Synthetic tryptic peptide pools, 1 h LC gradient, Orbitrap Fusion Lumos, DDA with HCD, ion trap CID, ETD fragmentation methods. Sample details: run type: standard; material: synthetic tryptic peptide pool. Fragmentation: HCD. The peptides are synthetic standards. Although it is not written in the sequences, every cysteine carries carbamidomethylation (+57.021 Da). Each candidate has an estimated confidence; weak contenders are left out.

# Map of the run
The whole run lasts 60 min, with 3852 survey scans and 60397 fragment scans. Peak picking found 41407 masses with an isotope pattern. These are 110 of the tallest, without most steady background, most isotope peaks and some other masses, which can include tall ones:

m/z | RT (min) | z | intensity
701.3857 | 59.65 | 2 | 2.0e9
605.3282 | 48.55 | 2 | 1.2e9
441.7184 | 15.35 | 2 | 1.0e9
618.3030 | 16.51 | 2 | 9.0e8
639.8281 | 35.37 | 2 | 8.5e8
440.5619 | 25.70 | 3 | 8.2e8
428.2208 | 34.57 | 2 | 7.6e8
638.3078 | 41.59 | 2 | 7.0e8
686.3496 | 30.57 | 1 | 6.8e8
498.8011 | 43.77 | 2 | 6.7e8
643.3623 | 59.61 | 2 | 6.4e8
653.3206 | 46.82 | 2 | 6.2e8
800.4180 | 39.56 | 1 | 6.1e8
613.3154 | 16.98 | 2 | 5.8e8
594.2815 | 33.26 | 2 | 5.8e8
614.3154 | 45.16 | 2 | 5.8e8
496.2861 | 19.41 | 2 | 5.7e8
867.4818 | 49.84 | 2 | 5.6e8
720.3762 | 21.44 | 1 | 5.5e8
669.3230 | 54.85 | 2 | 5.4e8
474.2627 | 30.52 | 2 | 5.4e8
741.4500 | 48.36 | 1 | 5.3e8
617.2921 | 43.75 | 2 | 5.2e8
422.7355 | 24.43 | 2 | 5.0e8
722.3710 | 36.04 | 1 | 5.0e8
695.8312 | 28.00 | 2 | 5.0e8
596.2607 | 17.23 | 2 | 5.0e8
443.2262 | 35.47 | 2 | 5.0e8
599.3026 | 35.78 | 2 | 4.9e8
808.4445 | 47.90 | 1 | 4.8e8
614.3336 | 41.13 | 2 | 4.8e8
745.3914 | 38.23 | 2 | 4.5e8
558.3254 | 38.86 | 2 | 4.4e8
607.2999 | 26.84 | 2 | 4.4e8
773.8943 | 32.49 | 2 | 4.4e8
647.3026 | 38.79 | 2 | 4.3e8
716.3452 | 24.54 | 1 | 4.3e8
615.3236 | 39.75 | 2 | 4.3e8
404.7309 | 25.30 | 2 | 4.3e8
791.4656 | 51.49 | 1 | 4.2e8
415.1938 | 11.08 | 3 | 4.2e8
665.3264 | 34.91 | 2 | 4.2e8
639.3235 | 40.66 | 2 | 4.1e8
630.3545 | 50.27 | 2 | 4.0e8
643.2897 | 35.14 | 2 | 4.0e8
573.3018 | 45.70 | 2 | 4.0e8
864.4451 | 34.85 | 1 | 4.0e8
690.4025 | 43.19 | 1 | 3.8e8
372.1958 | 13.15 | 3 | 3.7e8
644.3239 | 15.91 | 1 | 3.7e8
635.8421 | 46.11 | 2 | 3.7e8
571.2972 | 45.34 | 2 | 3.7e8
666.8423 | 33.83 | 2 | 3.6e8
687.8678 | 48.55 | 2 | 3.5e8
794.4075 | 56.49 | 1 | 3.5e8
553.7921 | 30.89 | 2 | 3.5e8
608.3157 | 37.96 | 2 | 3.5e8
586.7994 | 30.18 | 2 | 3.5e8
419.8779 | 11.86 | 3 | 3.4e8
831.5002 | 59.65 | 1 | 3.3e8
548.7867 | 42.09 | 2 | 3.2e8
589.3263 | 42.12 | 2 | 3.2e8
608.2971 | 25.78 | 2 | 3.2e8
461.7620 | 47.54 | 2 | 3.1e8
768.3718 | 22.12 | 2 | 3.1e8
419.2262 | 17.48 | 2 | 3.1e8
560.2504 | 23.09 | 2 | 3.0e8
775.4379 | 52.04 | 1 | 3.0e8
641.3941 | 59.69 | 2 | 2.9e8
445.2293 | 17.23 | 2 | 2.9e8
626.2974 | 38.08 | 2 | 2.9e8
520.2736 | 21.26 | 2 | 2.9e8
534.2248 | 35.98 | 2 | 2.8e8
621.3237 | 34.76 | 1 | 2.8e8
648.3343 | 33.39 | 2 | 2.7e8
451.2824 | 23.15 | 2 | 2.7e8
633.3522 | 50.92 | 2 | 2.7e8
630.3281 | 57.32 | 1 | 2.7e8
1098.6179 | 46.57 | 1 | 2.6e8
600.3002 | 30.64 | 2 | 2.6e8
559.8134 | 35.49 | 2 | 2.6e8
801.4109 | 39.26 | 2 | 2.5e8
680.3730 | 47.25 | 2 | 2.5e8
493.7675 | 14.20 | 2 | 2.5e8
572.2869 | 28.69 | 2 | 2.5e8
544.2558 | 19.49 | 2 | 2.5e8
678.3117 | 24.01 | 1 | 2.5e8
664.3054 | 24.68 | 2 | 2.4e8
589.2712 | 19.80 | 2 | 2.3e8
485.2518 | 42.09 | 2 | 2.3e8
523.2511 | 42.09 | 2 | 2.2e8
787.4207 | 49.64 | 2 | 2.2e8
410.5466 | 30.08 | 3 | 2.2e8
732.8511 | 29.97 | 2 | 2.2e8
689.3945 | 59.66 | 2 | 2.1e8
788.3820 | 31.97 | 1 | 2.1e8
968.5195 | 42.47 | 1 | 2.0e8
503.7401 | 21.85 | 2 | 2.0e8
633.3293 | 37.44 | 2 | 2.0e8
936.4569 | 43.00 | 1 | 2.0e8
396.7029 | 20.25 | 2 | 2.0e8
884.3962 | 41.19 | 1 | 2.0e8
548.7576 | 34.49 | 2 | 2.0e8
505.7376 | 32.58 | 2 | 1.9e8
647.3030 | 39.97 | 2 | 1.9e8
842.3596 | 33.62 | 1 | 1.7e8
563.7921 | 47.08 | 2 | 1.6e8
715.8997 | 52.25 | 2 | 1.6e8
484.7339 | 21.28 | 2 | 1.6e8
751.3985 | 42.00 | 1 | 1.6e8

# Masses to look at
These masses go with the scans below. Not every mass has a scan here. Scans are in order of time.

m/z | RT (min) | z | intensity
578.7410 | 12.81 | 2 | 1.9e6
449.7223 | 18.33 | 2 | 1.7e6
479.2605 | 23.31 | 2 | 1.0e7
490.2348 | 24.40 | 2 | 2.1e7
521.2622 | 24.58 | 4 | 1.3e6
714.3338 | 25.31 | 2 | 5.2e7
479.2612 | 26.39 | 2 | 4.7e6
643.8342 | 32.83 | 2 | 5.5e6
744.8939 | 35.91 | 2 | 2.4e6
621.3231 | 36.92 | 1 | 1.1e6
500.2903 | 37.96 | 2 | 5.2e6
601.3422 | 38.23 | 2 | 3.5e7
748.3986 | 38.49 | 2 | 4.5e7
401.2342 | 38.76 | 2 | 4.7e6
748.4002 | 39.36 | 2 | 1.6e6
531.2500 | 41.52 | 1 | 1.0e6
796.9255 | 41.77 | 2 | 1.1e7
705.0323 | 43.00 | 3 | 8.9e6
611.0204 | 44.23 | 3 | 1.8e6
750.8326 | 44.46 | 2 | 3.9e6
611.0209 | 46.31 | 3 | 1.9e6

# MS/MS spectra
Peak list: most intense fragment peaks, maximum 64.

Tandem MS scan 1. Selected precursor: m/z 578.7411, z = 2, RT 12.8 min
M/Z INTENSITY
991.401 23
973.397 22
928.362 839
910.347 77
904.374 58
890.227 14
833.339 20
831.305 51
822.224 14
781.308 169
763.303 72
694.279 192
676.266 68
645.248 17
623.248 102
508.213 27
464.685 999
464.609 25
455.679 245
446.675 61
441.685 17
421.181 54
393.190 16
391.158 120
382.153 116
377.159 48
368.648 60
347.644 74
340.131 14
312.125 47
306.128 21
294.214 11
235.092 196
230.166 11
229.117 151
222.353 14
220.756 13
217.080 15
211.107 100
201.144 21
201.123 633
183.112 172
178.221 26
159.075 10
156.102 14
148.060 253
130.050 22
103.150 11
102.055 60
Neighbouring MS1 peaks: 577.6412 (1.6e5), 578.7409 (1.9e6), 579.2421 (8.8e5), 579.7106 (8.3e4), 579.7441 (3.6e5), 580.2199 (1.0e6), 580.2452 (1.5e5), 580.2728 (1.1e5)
Plausible peptides:
#1 EVPGEHSDASE (very strong)
Fragment matches: 102.06: a1, 130.05: y1-H2O, 148.06: y1, 159.08: int AS, 201.12: a2, 211.11: b2-H2O, 217.08: y2-H2O, 229.12: b2, 235.09: y2, 306.13: y3, 421.18: int PGEH, 455.68: y9-H2O++, 464.69: y9++, 508.21: int PGEHS, 645.25: y6, 831.31: y8, 833.34: b8-H2O, 904.37: b9-H2O, 910.35: y9-H2O, 928.36: y9, 991.40: b10-H2O

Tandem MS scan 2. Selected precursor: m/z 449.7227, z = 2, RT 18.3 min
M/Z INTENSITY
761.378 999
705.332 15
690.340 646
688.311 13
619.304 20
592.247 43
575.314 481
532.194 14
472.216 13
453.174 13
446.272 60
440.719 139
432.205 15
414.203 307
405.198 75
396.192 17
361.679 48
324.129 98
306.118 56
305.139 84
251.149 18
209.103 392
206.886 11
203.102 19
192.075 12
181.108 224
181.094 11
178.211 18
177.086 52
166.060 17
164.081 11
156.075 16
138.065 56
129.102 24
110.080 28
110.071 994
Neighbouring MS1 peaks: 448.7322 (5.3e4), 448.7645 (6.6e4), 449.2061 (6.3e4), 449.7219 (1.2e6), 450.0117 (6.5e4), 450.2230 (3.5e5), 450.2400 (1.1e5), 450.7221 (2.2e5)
Plausible peptides:
#1 HADERLSA (strong)
Fragment matches: 110.07: immonium H, 177.09: y2, 181.11: a2, 209.10: b2, 305.14: b5++, 306.12: b3-H2O, 324.13: b3, 361.68: b6++, 396.19: b7-H2O++, 405.20: b7++, 440.72: precursor-H2O++, 446.27: y4, 453.17: b4, 472.22: int ADER, 575.31: y5, 592.25: b5-NH3, 690.34: y6, 705.33: b6-NH3, 761.38: y7

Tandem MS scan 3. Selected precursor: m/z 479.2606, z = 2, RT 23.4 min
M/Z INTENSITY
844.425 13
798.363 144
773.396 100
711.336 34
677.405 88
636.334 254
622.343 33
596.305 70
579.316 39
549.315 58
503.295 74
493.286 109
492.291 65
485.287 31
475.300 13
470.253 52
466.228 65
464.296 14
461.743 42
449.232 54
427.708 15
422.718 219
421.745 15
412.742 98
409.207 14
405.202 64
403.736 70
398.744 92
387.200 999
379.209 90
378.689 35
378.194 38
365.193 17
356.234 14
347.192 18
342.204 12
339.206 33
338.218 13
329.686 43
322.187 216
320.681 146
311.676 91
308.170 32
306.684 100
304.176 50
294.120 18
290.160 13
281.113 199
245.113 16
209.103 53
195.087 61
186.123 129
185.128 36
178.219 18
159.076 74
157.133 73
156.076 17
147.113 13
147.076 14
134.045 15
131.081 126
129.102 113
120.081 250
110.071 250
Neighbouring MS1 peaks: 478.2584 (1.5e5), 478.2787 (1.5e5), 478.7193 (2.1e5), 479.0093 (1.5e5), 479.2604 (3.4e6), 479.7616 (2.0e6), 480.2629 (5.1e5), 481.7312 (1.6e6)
Plausible peptides:
#1 AIHGIGKFD (very strong)
Fragment matches: 110.07: immonium H, 120.08: immonium F, 134.05: y1, 157.13: a2, 185.13: b2, 186.12: int GK, 195.09: int HG, 281.11: y2, 290.16: y5++, 304.18: b3-H2O, 308.17: int IHG, 322.19: b3, 339.21: b7++, 365.19: int HGIG, 378.19: y7-H2O++, 378.69: y7-NH3++, 379.21: b4, 387.20: y7++, 403.74: b8-H2O++, 409.21: y3, 412.74: b8++, 464.30: a5, 466.23: y4, 470.25: precursor-H2O++, 492.29: b5, 549.32: b6, 579.32: y5, 636.33: y6, 677.41: b7, 773.40: y7

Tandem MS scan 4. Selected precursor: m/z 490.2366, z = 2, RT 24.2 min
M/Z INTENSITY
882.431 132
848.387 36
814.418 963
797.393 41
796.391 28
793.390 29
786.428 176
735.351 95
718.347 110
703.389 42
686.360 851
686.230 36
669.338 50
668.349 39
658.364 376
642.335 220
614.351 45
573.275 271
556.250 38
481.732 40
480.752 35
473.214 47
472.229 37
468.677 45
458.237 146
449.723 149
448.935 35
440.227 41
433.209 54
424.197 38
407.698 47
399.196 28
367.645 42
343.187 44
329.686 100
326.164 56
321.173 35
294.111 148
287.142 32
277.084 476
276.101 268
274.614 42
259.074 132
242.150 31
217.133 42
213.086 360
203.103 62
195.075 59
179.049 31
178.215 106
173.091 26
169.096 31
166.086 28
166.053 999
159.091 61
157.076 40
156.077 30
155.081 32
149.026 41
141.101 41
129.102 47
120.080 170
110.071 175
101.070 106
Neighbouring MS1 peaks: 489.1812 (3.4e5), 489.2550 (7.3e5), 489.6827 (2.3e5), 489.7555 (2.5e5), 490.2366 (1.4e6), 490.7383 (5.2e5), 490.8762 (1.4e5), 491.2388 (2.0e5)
Plausible peptides:
#1 WRETLQM[+15.9949] (very strong)
Fragment matches: 101.07: immonium Q, 159.09: immonium W, 166.05: y1, 242.15: int LQ, 276.10: y2-H2O, 277.08: y2-NH3, 287.14: b4++, 294.11: y2, 326.16: b2-NH3, 343.19: b2, 399.20: b6-NH3++, 458.24: precursor-CH4SO++, 472.23: b3, 556.25: b4-NH3, 573.28: b4, 658.36: a5, 668.35: b5-H2O, 669.34: b5-NH3, 686.36: b5, 786.43: a6, 793.39: y6, 797.39: b6-NH3, 814.42: b6

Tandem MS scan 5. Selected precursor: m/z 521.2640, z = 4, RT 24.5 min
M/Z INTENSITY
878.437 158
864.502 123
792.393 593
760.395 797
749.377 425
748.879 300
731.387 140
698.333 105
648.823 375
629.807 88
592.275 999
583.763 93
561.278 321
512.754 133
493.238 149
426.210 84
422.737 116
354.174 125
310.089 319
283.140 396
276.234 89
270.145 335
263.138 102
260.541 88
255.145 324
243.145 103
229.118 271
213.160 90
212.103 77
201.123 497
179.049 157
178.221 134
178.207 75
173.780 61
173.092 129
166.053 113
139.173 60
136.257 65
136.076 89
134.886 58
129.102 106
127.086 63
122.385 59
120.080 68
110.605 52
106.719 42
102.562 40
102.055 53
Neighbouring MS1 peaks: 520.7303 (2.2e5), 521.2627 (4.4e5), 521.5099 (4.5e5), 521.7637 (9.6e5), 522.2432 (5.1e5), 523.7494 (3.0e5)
Plausible peptides:
#1 VEGGGVSSLLPNHHHPHGPPG (very strong)
Fragment matches: 102.06: immonium E, 173.09: y2, 201.12: a2, 212.10: int PN, 229.12: b2, 270.15: y3, 561.28: y6, 583.76: y11-NH3++, 592.28: y11++, 648.82: y12++, 698.33: y7, 748.88: y14++, 749.38: y14++ M+1, 792.39: y15++, 878.44: b17++

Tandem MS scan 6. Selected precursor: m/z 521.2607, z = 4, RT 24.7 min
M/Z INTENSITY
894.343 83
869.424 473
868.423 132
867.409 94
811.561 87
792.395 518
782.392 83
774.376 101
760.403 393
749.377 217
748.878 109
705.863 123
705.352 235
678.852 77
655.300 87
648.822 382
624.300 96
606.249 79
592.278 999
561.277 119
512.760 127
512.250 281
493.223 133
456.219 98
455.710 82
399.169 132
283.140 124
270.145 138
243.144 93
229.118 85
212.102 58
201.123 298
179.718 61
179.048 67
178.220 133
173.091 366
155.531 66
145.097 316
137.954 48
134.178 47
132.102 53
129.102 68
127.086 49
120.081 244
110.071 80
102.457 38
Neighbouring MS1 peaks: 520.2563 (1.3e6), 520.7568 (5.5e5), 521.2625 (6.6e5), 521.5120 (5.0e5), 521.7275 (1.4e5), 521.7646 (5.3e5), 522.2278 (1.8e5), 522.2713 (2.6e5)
The same precursor as scan 5 and at about the same time. The peaks in common include scan 5's b2, y2, y3, y6, y11++, y12++, y14++ and y15++.
Plausible peptides:
#1 VEGGGVSSLLPNHHHPHGPPG (strong)
Fragment matches: 110.07: immonium H, 173.09: y2, 201.12: a2, 212.10: int PN, 229.12: b2, 270.15: y3, 561.28: y6, 592.28: y11++, 648.82: y12++, 655.30: b8-H2O, 748.88: y14++, 792.40: y15++, 869.42: b17-H2O++

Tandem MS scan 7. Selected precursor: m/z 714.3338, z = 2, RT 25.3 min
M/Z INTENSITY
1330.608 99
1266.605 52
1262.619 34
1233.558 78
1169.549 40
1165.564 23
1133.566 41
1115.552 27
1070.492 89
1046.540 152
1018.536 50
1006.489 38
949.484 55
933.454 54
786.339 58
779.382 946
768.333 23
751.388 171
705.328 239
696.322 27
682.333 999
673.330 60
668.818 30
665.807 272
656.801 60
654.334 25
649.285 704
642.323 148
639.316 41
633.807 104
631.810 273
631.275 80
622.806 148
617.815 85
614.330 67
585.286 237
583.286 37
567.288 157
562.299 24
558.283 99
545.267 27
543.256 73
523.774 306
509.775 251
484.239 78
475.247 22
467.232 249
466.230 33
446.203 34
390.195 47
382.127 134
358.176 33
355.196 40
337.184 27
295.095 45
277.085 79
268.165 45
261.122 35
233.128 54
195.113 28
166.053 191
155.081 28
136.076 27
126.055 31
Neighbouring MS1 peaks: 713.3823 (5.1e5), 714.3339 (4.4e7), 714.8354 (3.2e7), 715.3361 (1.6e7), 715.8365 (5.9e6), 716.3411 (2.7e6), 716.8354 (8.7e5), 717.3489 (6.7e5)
Plausible peptides:
#1 PPYGQVHPGISEM[+15.9949] (very strong)
Fragment matches: 136.08: immonium Y, 155.08: int PG, 166.05: y1, 195.11: b2, 233.13: int PY-CO, 261.12: int PY, 268.17: int PGI, 277.09: y2-H2O, 295.10: y2, 355.20: int PGIS, 358.18: b3, 382.13: y3, 390.20: b7++, 446.20: int PYGQ, 467.23: b9++, 484.24: int PGISE, 523.77: b10++, 543.26: b5, 545.27: int PYGQV, 558.28: b11-H2O++, 567.29: b11++, 585.29: y6-CH4SO, 614.33: a6, 622.81: b12-H2O++, 631.28: y6-H2O, 631.81: b12++, 633.81: y12-CH4SO++, 642.32: b6, 649.29: y6, 656.80: y12-H2O++, 665.81: y12++, 682.33: precursor-CH4SO++, 705.33: precursor-H2O++, 751.39: a7, 768.33: y7-H2O, 779.38: b7, 786.34: y7, 933.45: b9, 1006.49: y10-CH4SO, 1046.54: b10, 1070.49: y10, 1115.55: b11-H2O, 1133.57: b11, 1169.55: y11-CH4SO, 1233.56: y11, 1262.62: b12, 1266.61: y12-CH4SO, 1330.61: y12

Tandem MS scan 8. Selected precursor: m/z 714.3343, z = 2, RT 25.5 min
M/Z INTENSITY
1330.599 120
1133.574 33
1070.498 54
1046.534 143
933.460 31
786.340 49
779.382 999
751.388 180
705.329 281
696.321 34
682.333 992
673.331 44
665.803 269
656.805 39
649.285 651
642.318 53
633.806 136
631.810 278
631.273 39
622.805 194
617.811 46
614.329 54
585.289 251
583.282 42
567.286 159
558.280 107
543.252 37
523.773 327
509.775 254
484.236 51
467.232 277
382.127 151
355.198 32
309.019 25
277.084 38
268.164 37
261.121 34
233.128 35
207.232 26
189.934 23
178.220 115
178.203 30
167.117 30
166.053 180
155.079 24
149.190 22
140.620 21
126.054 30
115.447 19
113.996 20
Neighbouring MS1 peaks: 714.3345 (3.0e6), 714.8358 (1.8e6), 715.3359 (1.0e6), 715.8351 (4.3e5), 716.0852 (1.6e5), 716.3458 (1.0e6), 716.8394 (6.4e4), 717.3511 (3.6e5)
The same precursor as scan 7 and at about the same time. The peaks in common include scan 7's b12++, y1, y3, y6, y7, y10, y12 and y12++.
Plausible peptides:
#1 PPYGQVHPGISEM[+15.9949] (very strong)
Fragment matches: 155.08: int PG, 166.05: y1, 167.12: a2, 233.13: int PY-CO, 261.12: int PY, 268.16: int PGI, 277.08: y2-H2O, 355.20: int PGIS, 382.13: y3, 467.23: b9++, 484.24: int PGISE, 523.77: b10++, 543.25: b5, 558.28: b11-H2O++, 567.29: b11++, 585.29: y6-CH4SO, 614.33: a6, 622.81: b12-H2O++, 631.27: y6-H2O, 631.81: b12++, 633.81: y12-CH4SO++, 642.32: b6, 649.29: y6, 656.81: y12-H2O++, 665.80: y12++, 682.33: precursor-CH4SO++, 705.33: precursor-H2O++, 751.39: a7, 779.38: b7, 786.34: y7, 933.46: b9, 1046.53: b10, 1070.50: y10, 1133.57: b11, 1330.60: y12

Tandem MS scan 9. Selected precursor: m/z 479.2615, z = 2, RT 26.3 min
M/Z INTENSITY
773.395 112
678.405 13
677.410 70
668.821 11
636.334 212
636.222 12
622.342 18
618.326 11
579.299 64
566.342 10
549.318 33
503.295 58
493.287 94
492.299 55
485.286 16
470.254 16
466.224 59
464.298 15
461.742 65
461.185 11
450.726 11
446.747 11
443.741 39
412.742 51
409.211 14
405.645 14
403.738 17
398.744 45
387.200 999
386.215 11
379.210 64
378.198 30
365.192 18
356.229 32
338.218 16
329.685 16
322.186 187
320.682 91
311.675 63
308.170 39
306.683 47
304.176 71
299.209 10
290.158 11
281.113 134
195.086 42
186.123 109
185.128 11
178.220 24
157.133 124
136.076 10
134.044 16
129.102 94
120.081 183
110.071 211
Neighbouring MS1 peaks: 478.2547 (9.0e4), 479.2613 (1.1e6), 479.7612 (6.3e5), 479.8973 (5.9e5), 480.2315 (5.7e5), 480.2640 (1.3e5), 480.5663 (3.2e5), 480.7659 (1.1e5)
The same precursor as scan 3, but 3 min later. Recurring here: that scan's y1, y2, y3, y4, y5++, y6, y7 and y7++.
Plausible peptides:
#1 AIHGIGKFD (very strong)
Fragment matches: 110.07: immonium H, 120.08: immonium F, 134.04: y1, 157.13: a2, 185.13: b2, 186.12: int GK, 195.09: int HG, 281.11: y2, 290.16: y5++, 299.21: int IGK, 304.18: b3-H2O, 308.17: int IHG, 322.19: b3, 356.23: int GIGK, 365.19: int HGIG, 378.20: y7-H2O++, 379.21: b4, 387.20: y7++, 403.74: b8-H2O++, 409.21: y3, 412.74: b8++, 443.74: y8++, 464.30: a5, 466.22: y4, 470.25: precursor-H2O++, 492.30: b5, 549.32: b6, 618.33: y6-H2O, 636.33: y6, 677.41: b7, 773.40: y7

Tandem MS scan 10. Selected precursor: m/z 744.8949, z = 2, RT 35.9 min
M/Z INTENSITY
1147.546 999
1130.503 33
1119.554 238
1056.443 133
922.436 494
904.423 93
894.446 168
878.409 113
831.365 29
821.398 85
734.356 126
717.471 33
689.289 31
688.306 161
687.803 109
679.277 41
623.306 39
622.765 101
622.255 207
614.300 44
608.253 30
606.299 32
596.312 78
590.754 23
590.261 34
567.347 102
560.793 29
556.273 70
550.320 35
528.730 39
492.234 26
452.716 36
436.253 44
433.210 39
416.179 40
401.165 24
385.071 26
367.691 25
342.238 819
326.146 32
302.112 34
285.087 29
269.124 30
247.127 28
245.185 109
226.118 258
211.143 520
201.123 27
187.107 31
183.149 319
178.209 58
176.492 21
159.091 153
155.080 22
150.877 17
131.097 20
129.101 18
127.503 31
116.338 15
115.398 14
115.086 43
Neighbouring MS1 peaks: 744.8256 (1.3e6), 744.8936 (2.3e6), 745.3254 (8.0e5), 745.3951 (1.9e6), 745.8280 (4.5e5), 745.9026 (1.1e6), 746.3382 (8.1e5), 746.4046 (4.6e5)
Plausible peptides:
#1 SRFSGAGASTPQPLL (strong)
Fragment matches: 183.15: int PL-CO, 211.14: int PL, 226.12: int PQ, 245.19: y2, 342.24: y3, 436.25: int PQPL, 452.72: b10-H2O++, 550.32: y5-NH3, 567.35: y5, 606.30: b6, 734.36: b8, 894.45: a10, 904.42: b10-H2O, 922.44: b10, 1119.55: a12, 1147.55: b12

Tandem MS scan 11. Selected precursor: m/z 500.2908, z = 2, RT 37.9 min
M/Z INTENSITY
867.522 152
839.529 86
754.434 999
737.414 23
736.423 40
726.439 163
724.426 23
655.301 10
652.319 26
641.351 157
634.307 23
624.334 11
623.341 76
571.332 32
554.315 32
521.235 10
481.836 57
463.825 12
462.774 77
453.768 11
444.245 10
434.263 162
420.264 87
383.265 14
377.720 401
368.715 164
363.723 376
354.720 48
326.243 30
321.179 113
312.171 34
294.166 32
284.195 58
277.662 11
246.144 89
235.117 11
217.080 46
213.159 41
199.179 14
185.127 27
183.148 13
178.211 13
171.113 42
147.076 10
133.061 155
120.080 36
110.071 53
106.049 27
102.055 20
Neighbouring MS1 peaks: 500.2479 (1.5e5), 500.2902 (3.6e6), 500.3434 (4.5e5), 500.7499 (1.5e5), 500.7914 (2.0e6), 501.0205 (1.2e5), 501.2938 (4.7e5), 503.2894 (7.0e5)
Plausible peptides:
#1 HRIFSLIGG (very strong)
Fragment matches: 110.07: immonium H, 120.08: immonium F, 133.06: y2, 171.11: int IG, 246.14: y3, 277.66: b4++, 284.20: int LIG, 294.17: b2, 312.17: b5-H2O++, 321.18: b5++, 368.72: b6-H2O++, 377.72: b6++, 434.26: b7++, 453.77: b8-H2O++, 462.77: b8++, 554.32: b4, 623.34: b5-H2O, 641.35: b5, 726.44: a6, 736.42: b6-H2O, 737.41: b6-NH3, 754.43: b6, 839.53: a7, 867.52: b7

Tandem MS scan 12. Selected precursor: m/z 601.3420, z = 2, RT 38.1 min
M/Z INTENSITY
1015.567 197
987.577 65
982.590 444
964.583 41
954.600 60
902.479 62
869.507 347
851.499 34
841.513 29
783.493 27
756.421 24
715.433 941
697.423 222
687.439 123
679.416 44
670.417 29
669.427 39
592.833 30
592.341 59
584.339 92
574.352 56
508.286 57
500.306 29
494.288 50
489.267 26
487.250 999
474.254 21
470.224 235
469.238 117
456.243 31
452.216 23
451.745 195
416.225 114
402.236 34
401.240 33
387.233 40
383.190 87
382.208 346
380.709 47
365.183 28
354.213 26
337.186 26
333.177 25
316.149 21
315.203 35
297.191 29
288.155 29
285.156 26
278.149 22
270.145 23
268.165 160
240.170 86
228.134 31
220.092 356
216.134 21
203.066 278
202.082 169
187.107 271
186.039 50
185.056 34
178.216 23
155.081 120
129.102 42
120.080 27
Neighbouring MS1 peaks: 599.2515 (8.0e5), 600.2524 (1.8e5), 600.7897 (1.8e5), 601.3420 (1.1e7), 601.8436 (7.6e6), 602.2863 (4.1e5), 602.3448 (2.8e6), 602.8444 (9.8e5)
Plausible peptides:
#1 KSVSSIIPGINS (very strong)
Fragment matches: 155.08: int PG, 187.11: int SV, 202.08: y2-H2O, 203.07: y2-NH3, 216.13: b2, 220.09: y2, 228.13: int IN, 268.17: int IPG, 270.15: int SSI-H2O, 285.16: int GIN, 288.16: int SSI, 297.19: b3-H2O, 315.20: b3, 316.15: y3-NH3, 333.18: y3, 382.21: int PGIN, 401.24: int SSII, 402.24: b4, 469.24: y5-H2O, 470.22: y5-NH3, 487.25: y5, 489.27: b5, 584.34: b6-H2O, 592.34: precursor-H2O++, 592.83: precursor-NH3++, 687.44: a7, 697.42: b7-H2O, 715.43: b7, 841.51: a9, 851.50: b9-H2O, 869.51: b9, 954.60: a10, 964.58: b10-H2O, 982.59: b10

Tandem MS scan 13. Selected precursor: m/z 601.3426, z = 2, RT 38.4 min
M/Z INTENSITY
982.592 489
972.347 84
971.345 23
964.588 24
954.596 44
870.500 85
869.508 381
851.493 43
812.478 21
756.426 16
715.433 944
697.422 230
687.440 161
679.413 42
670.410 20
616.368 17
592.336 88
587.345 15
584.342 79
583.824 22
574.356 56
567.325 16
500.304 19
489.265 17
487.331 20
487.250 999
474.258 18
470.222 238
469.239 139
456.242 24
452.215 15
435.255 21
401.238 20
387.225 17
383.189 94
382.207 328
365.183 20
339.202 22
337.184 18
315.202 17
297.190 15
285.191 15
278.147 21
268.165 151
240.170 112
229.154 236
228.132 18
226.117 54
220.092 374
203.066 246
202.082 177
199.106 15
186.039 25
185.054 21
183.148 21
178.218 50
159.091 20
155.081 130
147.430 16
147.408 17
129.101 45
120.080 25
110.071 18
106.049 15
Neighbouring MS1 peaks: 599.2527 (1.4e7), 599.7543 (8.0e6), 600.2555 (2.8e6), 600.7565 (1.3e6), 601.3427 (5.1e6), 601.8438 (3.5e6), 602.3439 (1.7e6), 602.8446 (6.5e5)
Same precursor as scan 12 and at about the same time. Recurring here: that scan's b3, b5, b7, b9, b10, y2 and y5.
Plausible peptides:
#1 KSVSSIIPGINS (very strong)
Fragment matches: 106.05: y1, 155.08: int PG, 199.11: b2-NH3, 202.08: y2-H2O, 203.07: y2-NH3, 220.09: y2, 228.13: int IN, 268.17: int IPG, 297.19: b3-H2O, 315.20: b3, 382.21: int PGIN, 387.23: int VSSI, 401.24: int SSII, 435.26: b9++, 469.24: y5-H2O, 470.22: y5-NH3, 487.25: y5, 489.27: b5, 584.34: b6-H2O, 592.34: precursor-H2O++, 687.44: a7, 697.42: b7-H2O, 715.43: b7, 812.48: b8, 851.49: b9-H2O, 869.51: b9, 954.60: a10, 964.59: b10-H2O, 982.59: b10

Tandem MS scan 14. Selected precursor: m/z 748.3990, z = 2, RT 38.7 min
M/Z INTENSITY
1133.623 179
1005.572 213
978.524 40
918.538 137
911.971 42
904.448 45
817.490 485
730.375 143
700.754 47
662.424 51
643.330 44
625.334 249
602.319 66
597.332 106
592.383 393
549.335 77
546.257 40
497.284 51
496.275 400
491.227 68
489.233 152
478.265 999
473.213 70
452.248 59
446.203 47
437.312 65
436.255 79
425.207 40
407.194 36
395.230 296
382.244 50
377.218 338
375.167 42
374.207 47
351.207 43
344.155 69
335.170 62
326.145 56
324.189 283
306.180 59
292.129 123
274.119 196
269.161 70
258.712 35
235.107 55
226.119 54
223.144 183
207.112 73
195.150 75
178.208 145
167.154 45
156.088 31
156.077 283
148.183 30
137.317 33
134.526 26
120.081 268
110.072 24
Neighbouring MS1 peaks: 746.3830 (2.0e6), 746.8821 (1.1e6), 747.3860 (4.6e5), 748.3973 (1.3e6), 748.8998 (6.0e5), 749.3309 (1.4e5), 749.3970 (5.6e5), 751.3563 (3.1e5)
Plausible peptides:
#1 FSGAGASTPQPLLLH (very strong)
Fragment matches: 110.07: immonium H, 120.08: immonium F, 156.08: y1, 207.11: a2, 235.11: b2, 269.16: y2, 274.12: b3-H2O, 292.13: b3, 382.24: y3, 436.26: int PQPL, 437.31: int PLLL, 473.21: b6-H2O, 491.23: b6, 549.34: int PQPLL, 592.38: y5, 662.42: int PQPLLL, 817.49: y7, 918.54: y8, 1005.57: y9, 1133.62: y11

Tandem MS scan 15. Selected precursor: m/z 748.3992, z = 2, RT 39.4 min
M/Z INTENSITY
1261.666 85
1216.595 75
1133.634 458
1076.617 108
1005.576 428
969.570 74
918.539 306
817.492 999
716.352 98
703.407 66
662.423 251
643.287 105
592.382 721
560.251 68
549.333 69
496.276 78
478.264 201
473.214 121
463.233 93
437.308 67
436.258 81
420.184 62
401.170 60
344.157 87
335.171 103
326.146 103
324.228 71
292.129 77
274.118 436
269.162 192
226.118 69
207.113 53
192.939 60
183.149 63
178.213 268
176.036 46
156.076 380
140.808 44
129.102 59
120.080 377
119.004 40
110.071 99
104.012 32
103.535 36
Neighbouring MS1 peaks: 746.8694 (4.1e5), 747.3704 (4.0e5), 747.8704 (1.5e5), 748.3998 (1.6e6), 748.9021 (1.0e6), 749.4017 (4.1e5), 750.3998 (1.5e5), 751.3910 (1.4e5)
Same precursor as scan 14. Shared peaks include scan 14's b3, y1, y2, y5, y7, y8, y9 and y11.
Plausible peptides:
#1 FSGAGASTPQPLLLH (very strong)
Fragment matches: 110.07: immonium H, 120.08: immonium F, 156.08: y1, 207.11: a2, 226.12: int PQ, 269.16: y2, 274.12: b3-H2O, 292.13: b3, 324.23: int PLL, 420.18: b5, 436.26: int PQPL, 473.21: b6-H2O, 560.25: b7-H2O, 592.38: y5, 662.42: int PQPLLL, 703.41: y6-NH3, 817.49: y7, 918.54: y8, 1005.58: y9, 1076.62: y10, 1133.63: y11, 1261.67: y13

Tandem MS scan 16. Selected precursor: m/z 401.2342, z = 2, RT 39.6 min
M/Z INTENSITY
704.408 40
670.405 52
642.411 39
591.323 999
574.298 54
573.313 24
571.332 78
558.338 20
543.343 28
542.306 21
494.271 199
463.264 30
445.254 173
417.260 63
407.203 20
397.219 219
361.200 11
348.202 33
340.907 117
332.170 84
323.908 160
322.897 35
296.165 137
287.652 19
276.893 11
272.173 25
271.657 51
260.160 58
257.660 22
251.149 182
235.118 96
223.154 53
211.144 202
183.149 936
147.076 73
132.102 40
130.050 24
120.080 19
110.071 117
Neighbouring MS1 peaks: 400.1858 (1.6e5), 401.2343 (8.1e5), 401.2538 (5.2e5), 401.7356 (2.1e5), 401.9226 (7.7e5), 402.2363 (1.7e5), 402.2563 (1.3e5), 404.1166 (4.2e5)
Plausible peptides:
#1 PLPPHLQ (very strong)
Fragment matches: 110.07: immonium H, 130.05: y1-NH3, 147.08: y1, 183.15: a2, 211.14: b2, 223.15: int HL-CO, 235.12: int PH, 251.15: int HL, 260.16: y2, 271.66: b5++, 287.65: y5-NH3++, 296.17: y5++, 332.17: int PPH, 348.20: int PHL, 397.22: y3, 445.25: int LPPH, 494.27: y4, 542.31: b5, 574.30: y5-NH3, 591.32: y5, 704.41: y6

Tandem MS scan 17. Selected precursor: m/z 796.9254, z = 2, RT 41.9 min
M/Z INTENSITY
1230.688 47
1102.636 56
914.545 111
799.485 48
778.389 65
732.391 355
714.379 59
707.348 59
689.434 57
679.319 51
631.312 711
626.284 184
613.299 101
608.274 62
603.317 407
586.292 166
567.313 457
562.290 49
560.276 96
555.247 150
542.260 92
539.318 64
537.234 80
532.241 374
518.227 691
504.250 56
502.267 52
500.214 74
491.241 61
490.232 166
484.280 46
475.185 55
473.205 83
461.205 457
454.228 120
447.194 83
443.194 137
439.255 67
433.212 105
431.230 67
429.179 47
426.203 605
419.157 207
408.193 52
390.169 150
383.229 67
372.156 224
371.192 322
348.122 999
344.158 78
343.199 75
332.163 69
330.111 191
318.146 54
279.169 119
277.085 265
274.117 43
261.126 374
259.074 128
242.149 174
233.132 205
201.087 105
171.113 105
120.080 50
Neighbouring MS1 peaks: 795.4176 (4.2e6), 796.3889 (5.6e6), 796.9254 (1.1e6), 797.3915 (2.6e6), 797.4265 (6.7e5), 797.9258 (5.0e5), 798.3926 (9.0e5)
Compared with scan 15, the neutral mass is about 97.05 Da heavier. Moved by the same mass: scan 15's y5 to 689.43 (y6 here), y7 to 914.55 (y8 here), y9 to 1102.64 (y10 here), y11 to 1230.69 (y12 here).
Plausible peptides:
#1 FSGAGASTPQPLLLHP (weak)
Fragment matches: 120.08: immonium F, 274.12: b3-H2O, 473.21: b6-H2O, 689.43: y6, 714.38: y15-H2O++, 914.55: y8, 1102.64: y10, 1230.69: y12

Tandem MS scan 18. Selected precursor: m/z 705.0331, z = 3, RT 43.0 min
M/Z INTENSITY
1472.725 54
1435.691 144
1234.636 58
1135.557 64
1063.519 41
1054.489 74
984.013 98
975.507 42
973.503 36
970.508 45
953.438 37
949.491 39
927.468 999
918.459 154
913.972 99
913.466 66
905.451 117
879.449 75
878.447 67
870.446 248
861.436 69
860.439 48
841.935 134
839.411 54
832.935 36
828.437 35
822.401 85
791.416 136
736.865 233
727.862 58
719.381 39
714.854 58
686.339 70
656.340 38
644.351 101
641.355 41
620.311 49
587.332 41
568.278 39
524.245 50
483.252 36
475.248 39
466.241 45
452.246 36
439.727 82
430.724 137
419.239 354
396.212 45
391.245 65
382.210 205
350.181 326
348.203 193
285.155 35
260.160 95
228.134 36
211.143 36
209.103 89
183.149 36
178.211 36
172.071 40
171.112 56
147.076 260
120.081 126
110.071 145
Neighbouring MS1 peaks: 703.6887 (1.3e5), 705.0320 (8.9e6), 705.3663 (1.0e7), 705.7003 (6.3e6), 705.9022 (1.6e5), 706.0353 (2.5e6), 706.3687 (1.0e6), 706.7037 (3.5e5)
Plausible peptides:
#1 IYNFLNGNCMKVLKANGR selected as M+1 (very weak)
Fragment matches: 120.08: immonium F, 727.86: b12++, 822.40: b7, 861.44: y15++, 918.46: y16++

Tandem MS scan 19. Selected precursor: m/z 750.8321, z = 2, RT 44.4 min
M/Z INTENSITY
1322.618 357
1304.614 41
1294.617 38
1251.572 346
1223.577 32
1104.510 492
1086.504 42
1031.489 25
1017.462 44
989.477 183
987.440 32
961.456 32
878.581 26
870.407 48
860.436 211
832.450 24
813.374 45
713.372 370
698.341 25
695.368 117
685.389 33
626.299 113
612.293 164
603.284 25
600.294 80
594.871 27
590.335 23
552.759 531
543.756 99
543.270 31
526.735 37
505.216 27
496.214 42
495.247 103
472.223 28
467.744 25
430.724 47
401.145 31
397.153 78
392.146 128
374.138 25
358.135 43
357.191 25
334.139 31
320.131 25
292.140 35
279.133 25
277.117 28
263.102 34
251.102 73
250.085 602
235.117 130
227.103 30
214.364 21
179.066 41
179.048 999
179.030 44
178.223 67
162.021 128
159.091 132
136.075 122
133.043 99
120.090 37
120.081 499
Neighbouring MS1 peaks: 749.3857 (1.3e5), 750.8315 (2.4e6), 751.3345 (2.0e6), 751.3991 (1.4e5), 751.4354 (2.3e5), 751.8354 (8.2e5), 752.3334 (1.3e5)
Plausible peptides:
#1 PHGPPGGLFEDFAC (very strong)
Fragment matches: 120.08: immonium F, 133.04: immonium C(cam), 179.05: y1, 235.12: b2, 250.09: y2, 263.10: int DF, 277.12: int FE, 292.14: b3, 334.14: int DFA, 357.19: b8++, 392.15: int FED, 397.15: y3, 430.72: b9++, 495.25: b10++, 543.27: b6, 543.76: b11-H2O++, 552.76: b11++, 600.29: b7, 626.30: b12++, 695.37: b8-H2O, 713.37: b8, 832.45: a9, 860.44: b9, 989.48: b10, 1086.50: b11-H2O, 1104.51: b11, 1223.58: a12, 1251.57: b12, 1294.62: a13, 1304.61: b13-H2O, 1322.62: b13

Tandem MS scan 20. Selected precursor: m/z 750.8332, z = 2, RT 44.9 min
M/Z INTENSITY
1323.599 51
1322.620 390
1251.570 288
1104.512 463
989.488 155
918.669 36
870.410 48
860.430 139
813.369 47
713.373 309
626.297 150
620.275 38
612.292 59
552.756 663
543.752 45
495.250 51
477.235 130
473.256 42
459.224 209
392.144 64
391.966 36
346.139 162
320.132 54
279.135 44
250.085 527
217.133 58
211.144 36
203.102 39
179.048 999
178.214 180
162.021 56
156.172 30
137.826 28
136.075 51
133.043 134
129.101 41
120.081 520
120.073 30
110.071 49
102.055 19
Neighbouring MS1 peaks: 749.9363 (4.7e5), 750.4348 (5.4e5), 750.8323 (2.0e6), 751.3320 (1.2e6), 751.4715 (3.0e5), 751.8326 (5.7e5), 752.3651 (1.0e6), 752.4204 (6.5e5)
Same precursor as scan 19. Shared peaks include scan 19's b10++, b11, b11++, b12, b12++, b13, y1 and y2.
Plausible peptides:
#1 PHGPPGGLFEDFAC (strong)
Fragment matches: 102.06: immonium E, 110.07: immonium H, 120.08: immonium F, 133.04: immonium C(cam), 179.05: y1, 250.09: y2, 392.14: int FED, 495.25: b10++, 543.75: b11-H2O++, 552.76: b11++, 626.30: b12++, 713.37: b8, 860.43: b9, 989.49: b10, 1104.51: b11, 1251.57: b12, 1322.62: b13

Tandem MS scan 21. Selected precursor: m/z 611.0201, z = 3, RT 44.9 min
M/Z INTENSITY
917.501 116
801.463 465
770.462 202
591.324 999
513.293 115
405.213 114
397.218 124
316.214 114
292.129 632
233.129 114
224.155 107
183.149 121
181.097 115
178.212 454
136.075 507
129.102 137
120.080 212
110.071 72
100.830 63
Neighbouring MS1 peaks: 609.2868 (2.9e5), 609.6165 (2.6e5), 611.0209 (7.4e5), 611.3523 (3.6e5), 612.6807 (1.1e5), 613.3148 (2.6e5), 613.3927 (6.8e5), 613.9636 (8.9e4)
Plausible peptides:
#1 YQLLAEKALPLPPHLQ (strong)
Fragment matches: 110.07: immonium H, 136.08: immonium Y, 292.13: b2, 397.22: y3, 405.21: b3, 591.32: y5, 770.46: y14++, 801.46: y7, 917.50: b8

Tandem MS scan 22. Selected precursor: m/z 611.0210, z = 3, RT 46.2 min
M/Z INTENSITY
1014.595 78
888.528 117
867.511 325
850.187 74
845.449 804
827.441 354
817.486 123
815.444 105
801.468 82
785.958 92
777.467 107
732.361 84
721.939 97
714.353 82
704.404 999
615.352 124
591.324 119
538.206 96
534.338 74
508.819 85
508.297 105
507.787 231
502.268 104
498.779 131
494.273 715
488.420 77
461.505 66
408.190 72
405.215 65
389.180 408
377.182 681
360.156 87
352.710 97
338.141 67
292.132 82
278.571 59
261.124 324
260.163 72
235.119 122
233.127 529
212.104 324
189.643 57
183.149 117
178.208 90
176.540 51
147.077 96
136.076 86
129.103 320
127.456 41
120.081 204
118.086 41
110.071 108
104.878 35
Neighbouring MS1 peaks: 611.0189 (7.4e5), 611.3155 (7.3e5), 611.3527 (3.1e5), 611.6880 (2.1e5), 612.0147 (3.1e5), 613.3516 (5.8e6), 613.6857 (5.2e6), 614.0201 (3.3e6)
Same precursor as scan 21. Shared peaks include that scan's b2, b3, y5 and y7.
Plausible peptides:
#1 YQLLAEKALPLPPHLQ (very strong)
Fragment matches: 110.07: immonium H, 136.08: immonium Y, 147.08: y1, 260.16: y2, 292.13: b2, 352.71: y6++, 405.22: b3, 494.27: y4, 591.32: y5, 704.40: y6, 801.47: y7

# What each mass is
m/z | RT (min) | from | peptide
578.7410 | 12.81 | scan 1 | EVPGEHSDASE
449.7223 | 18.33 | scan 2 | HADERLSA
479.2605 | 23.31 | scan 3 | AIHGIGKFD
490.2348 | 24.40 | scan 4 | WRETLQM[+15.9949]
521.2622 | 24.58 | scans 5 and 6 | VEGGGVSSLLPNHHHPHGPPG
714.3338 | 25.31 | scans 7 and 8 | PPYGQVHPGISEM[+15.9949]
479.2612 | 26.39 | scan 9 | AIHGIGKFD
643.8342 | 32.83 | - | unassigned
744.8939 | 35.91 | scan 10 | SRFSGAGASTPQPLL
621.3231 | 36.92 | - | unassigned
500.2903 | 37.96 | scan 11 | HRIFSLIGG
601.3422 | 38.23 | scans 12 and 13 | KSVSSIIPGINS
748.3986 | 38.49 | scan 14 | FSGAGASTPQPLLLH
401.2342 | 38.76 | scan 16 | PLPPHLQ
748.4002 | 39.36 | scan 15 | FSGAGASTPQPLLLH
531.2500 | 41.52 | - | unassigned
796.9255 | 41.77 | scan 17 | FSGAGASTPQPLLLHP (uncertain)
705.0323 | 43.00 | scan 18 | IYNFLNGNCMKVLKANGR selected as M+1 (only a guess)
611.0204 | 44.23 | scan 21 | YQLLAEKALPLPPHLQ
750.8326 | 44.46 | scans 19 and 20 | PHGPPGGLFEDFAC
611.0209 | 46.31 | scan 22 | YQLLAEKALPLPPHLQ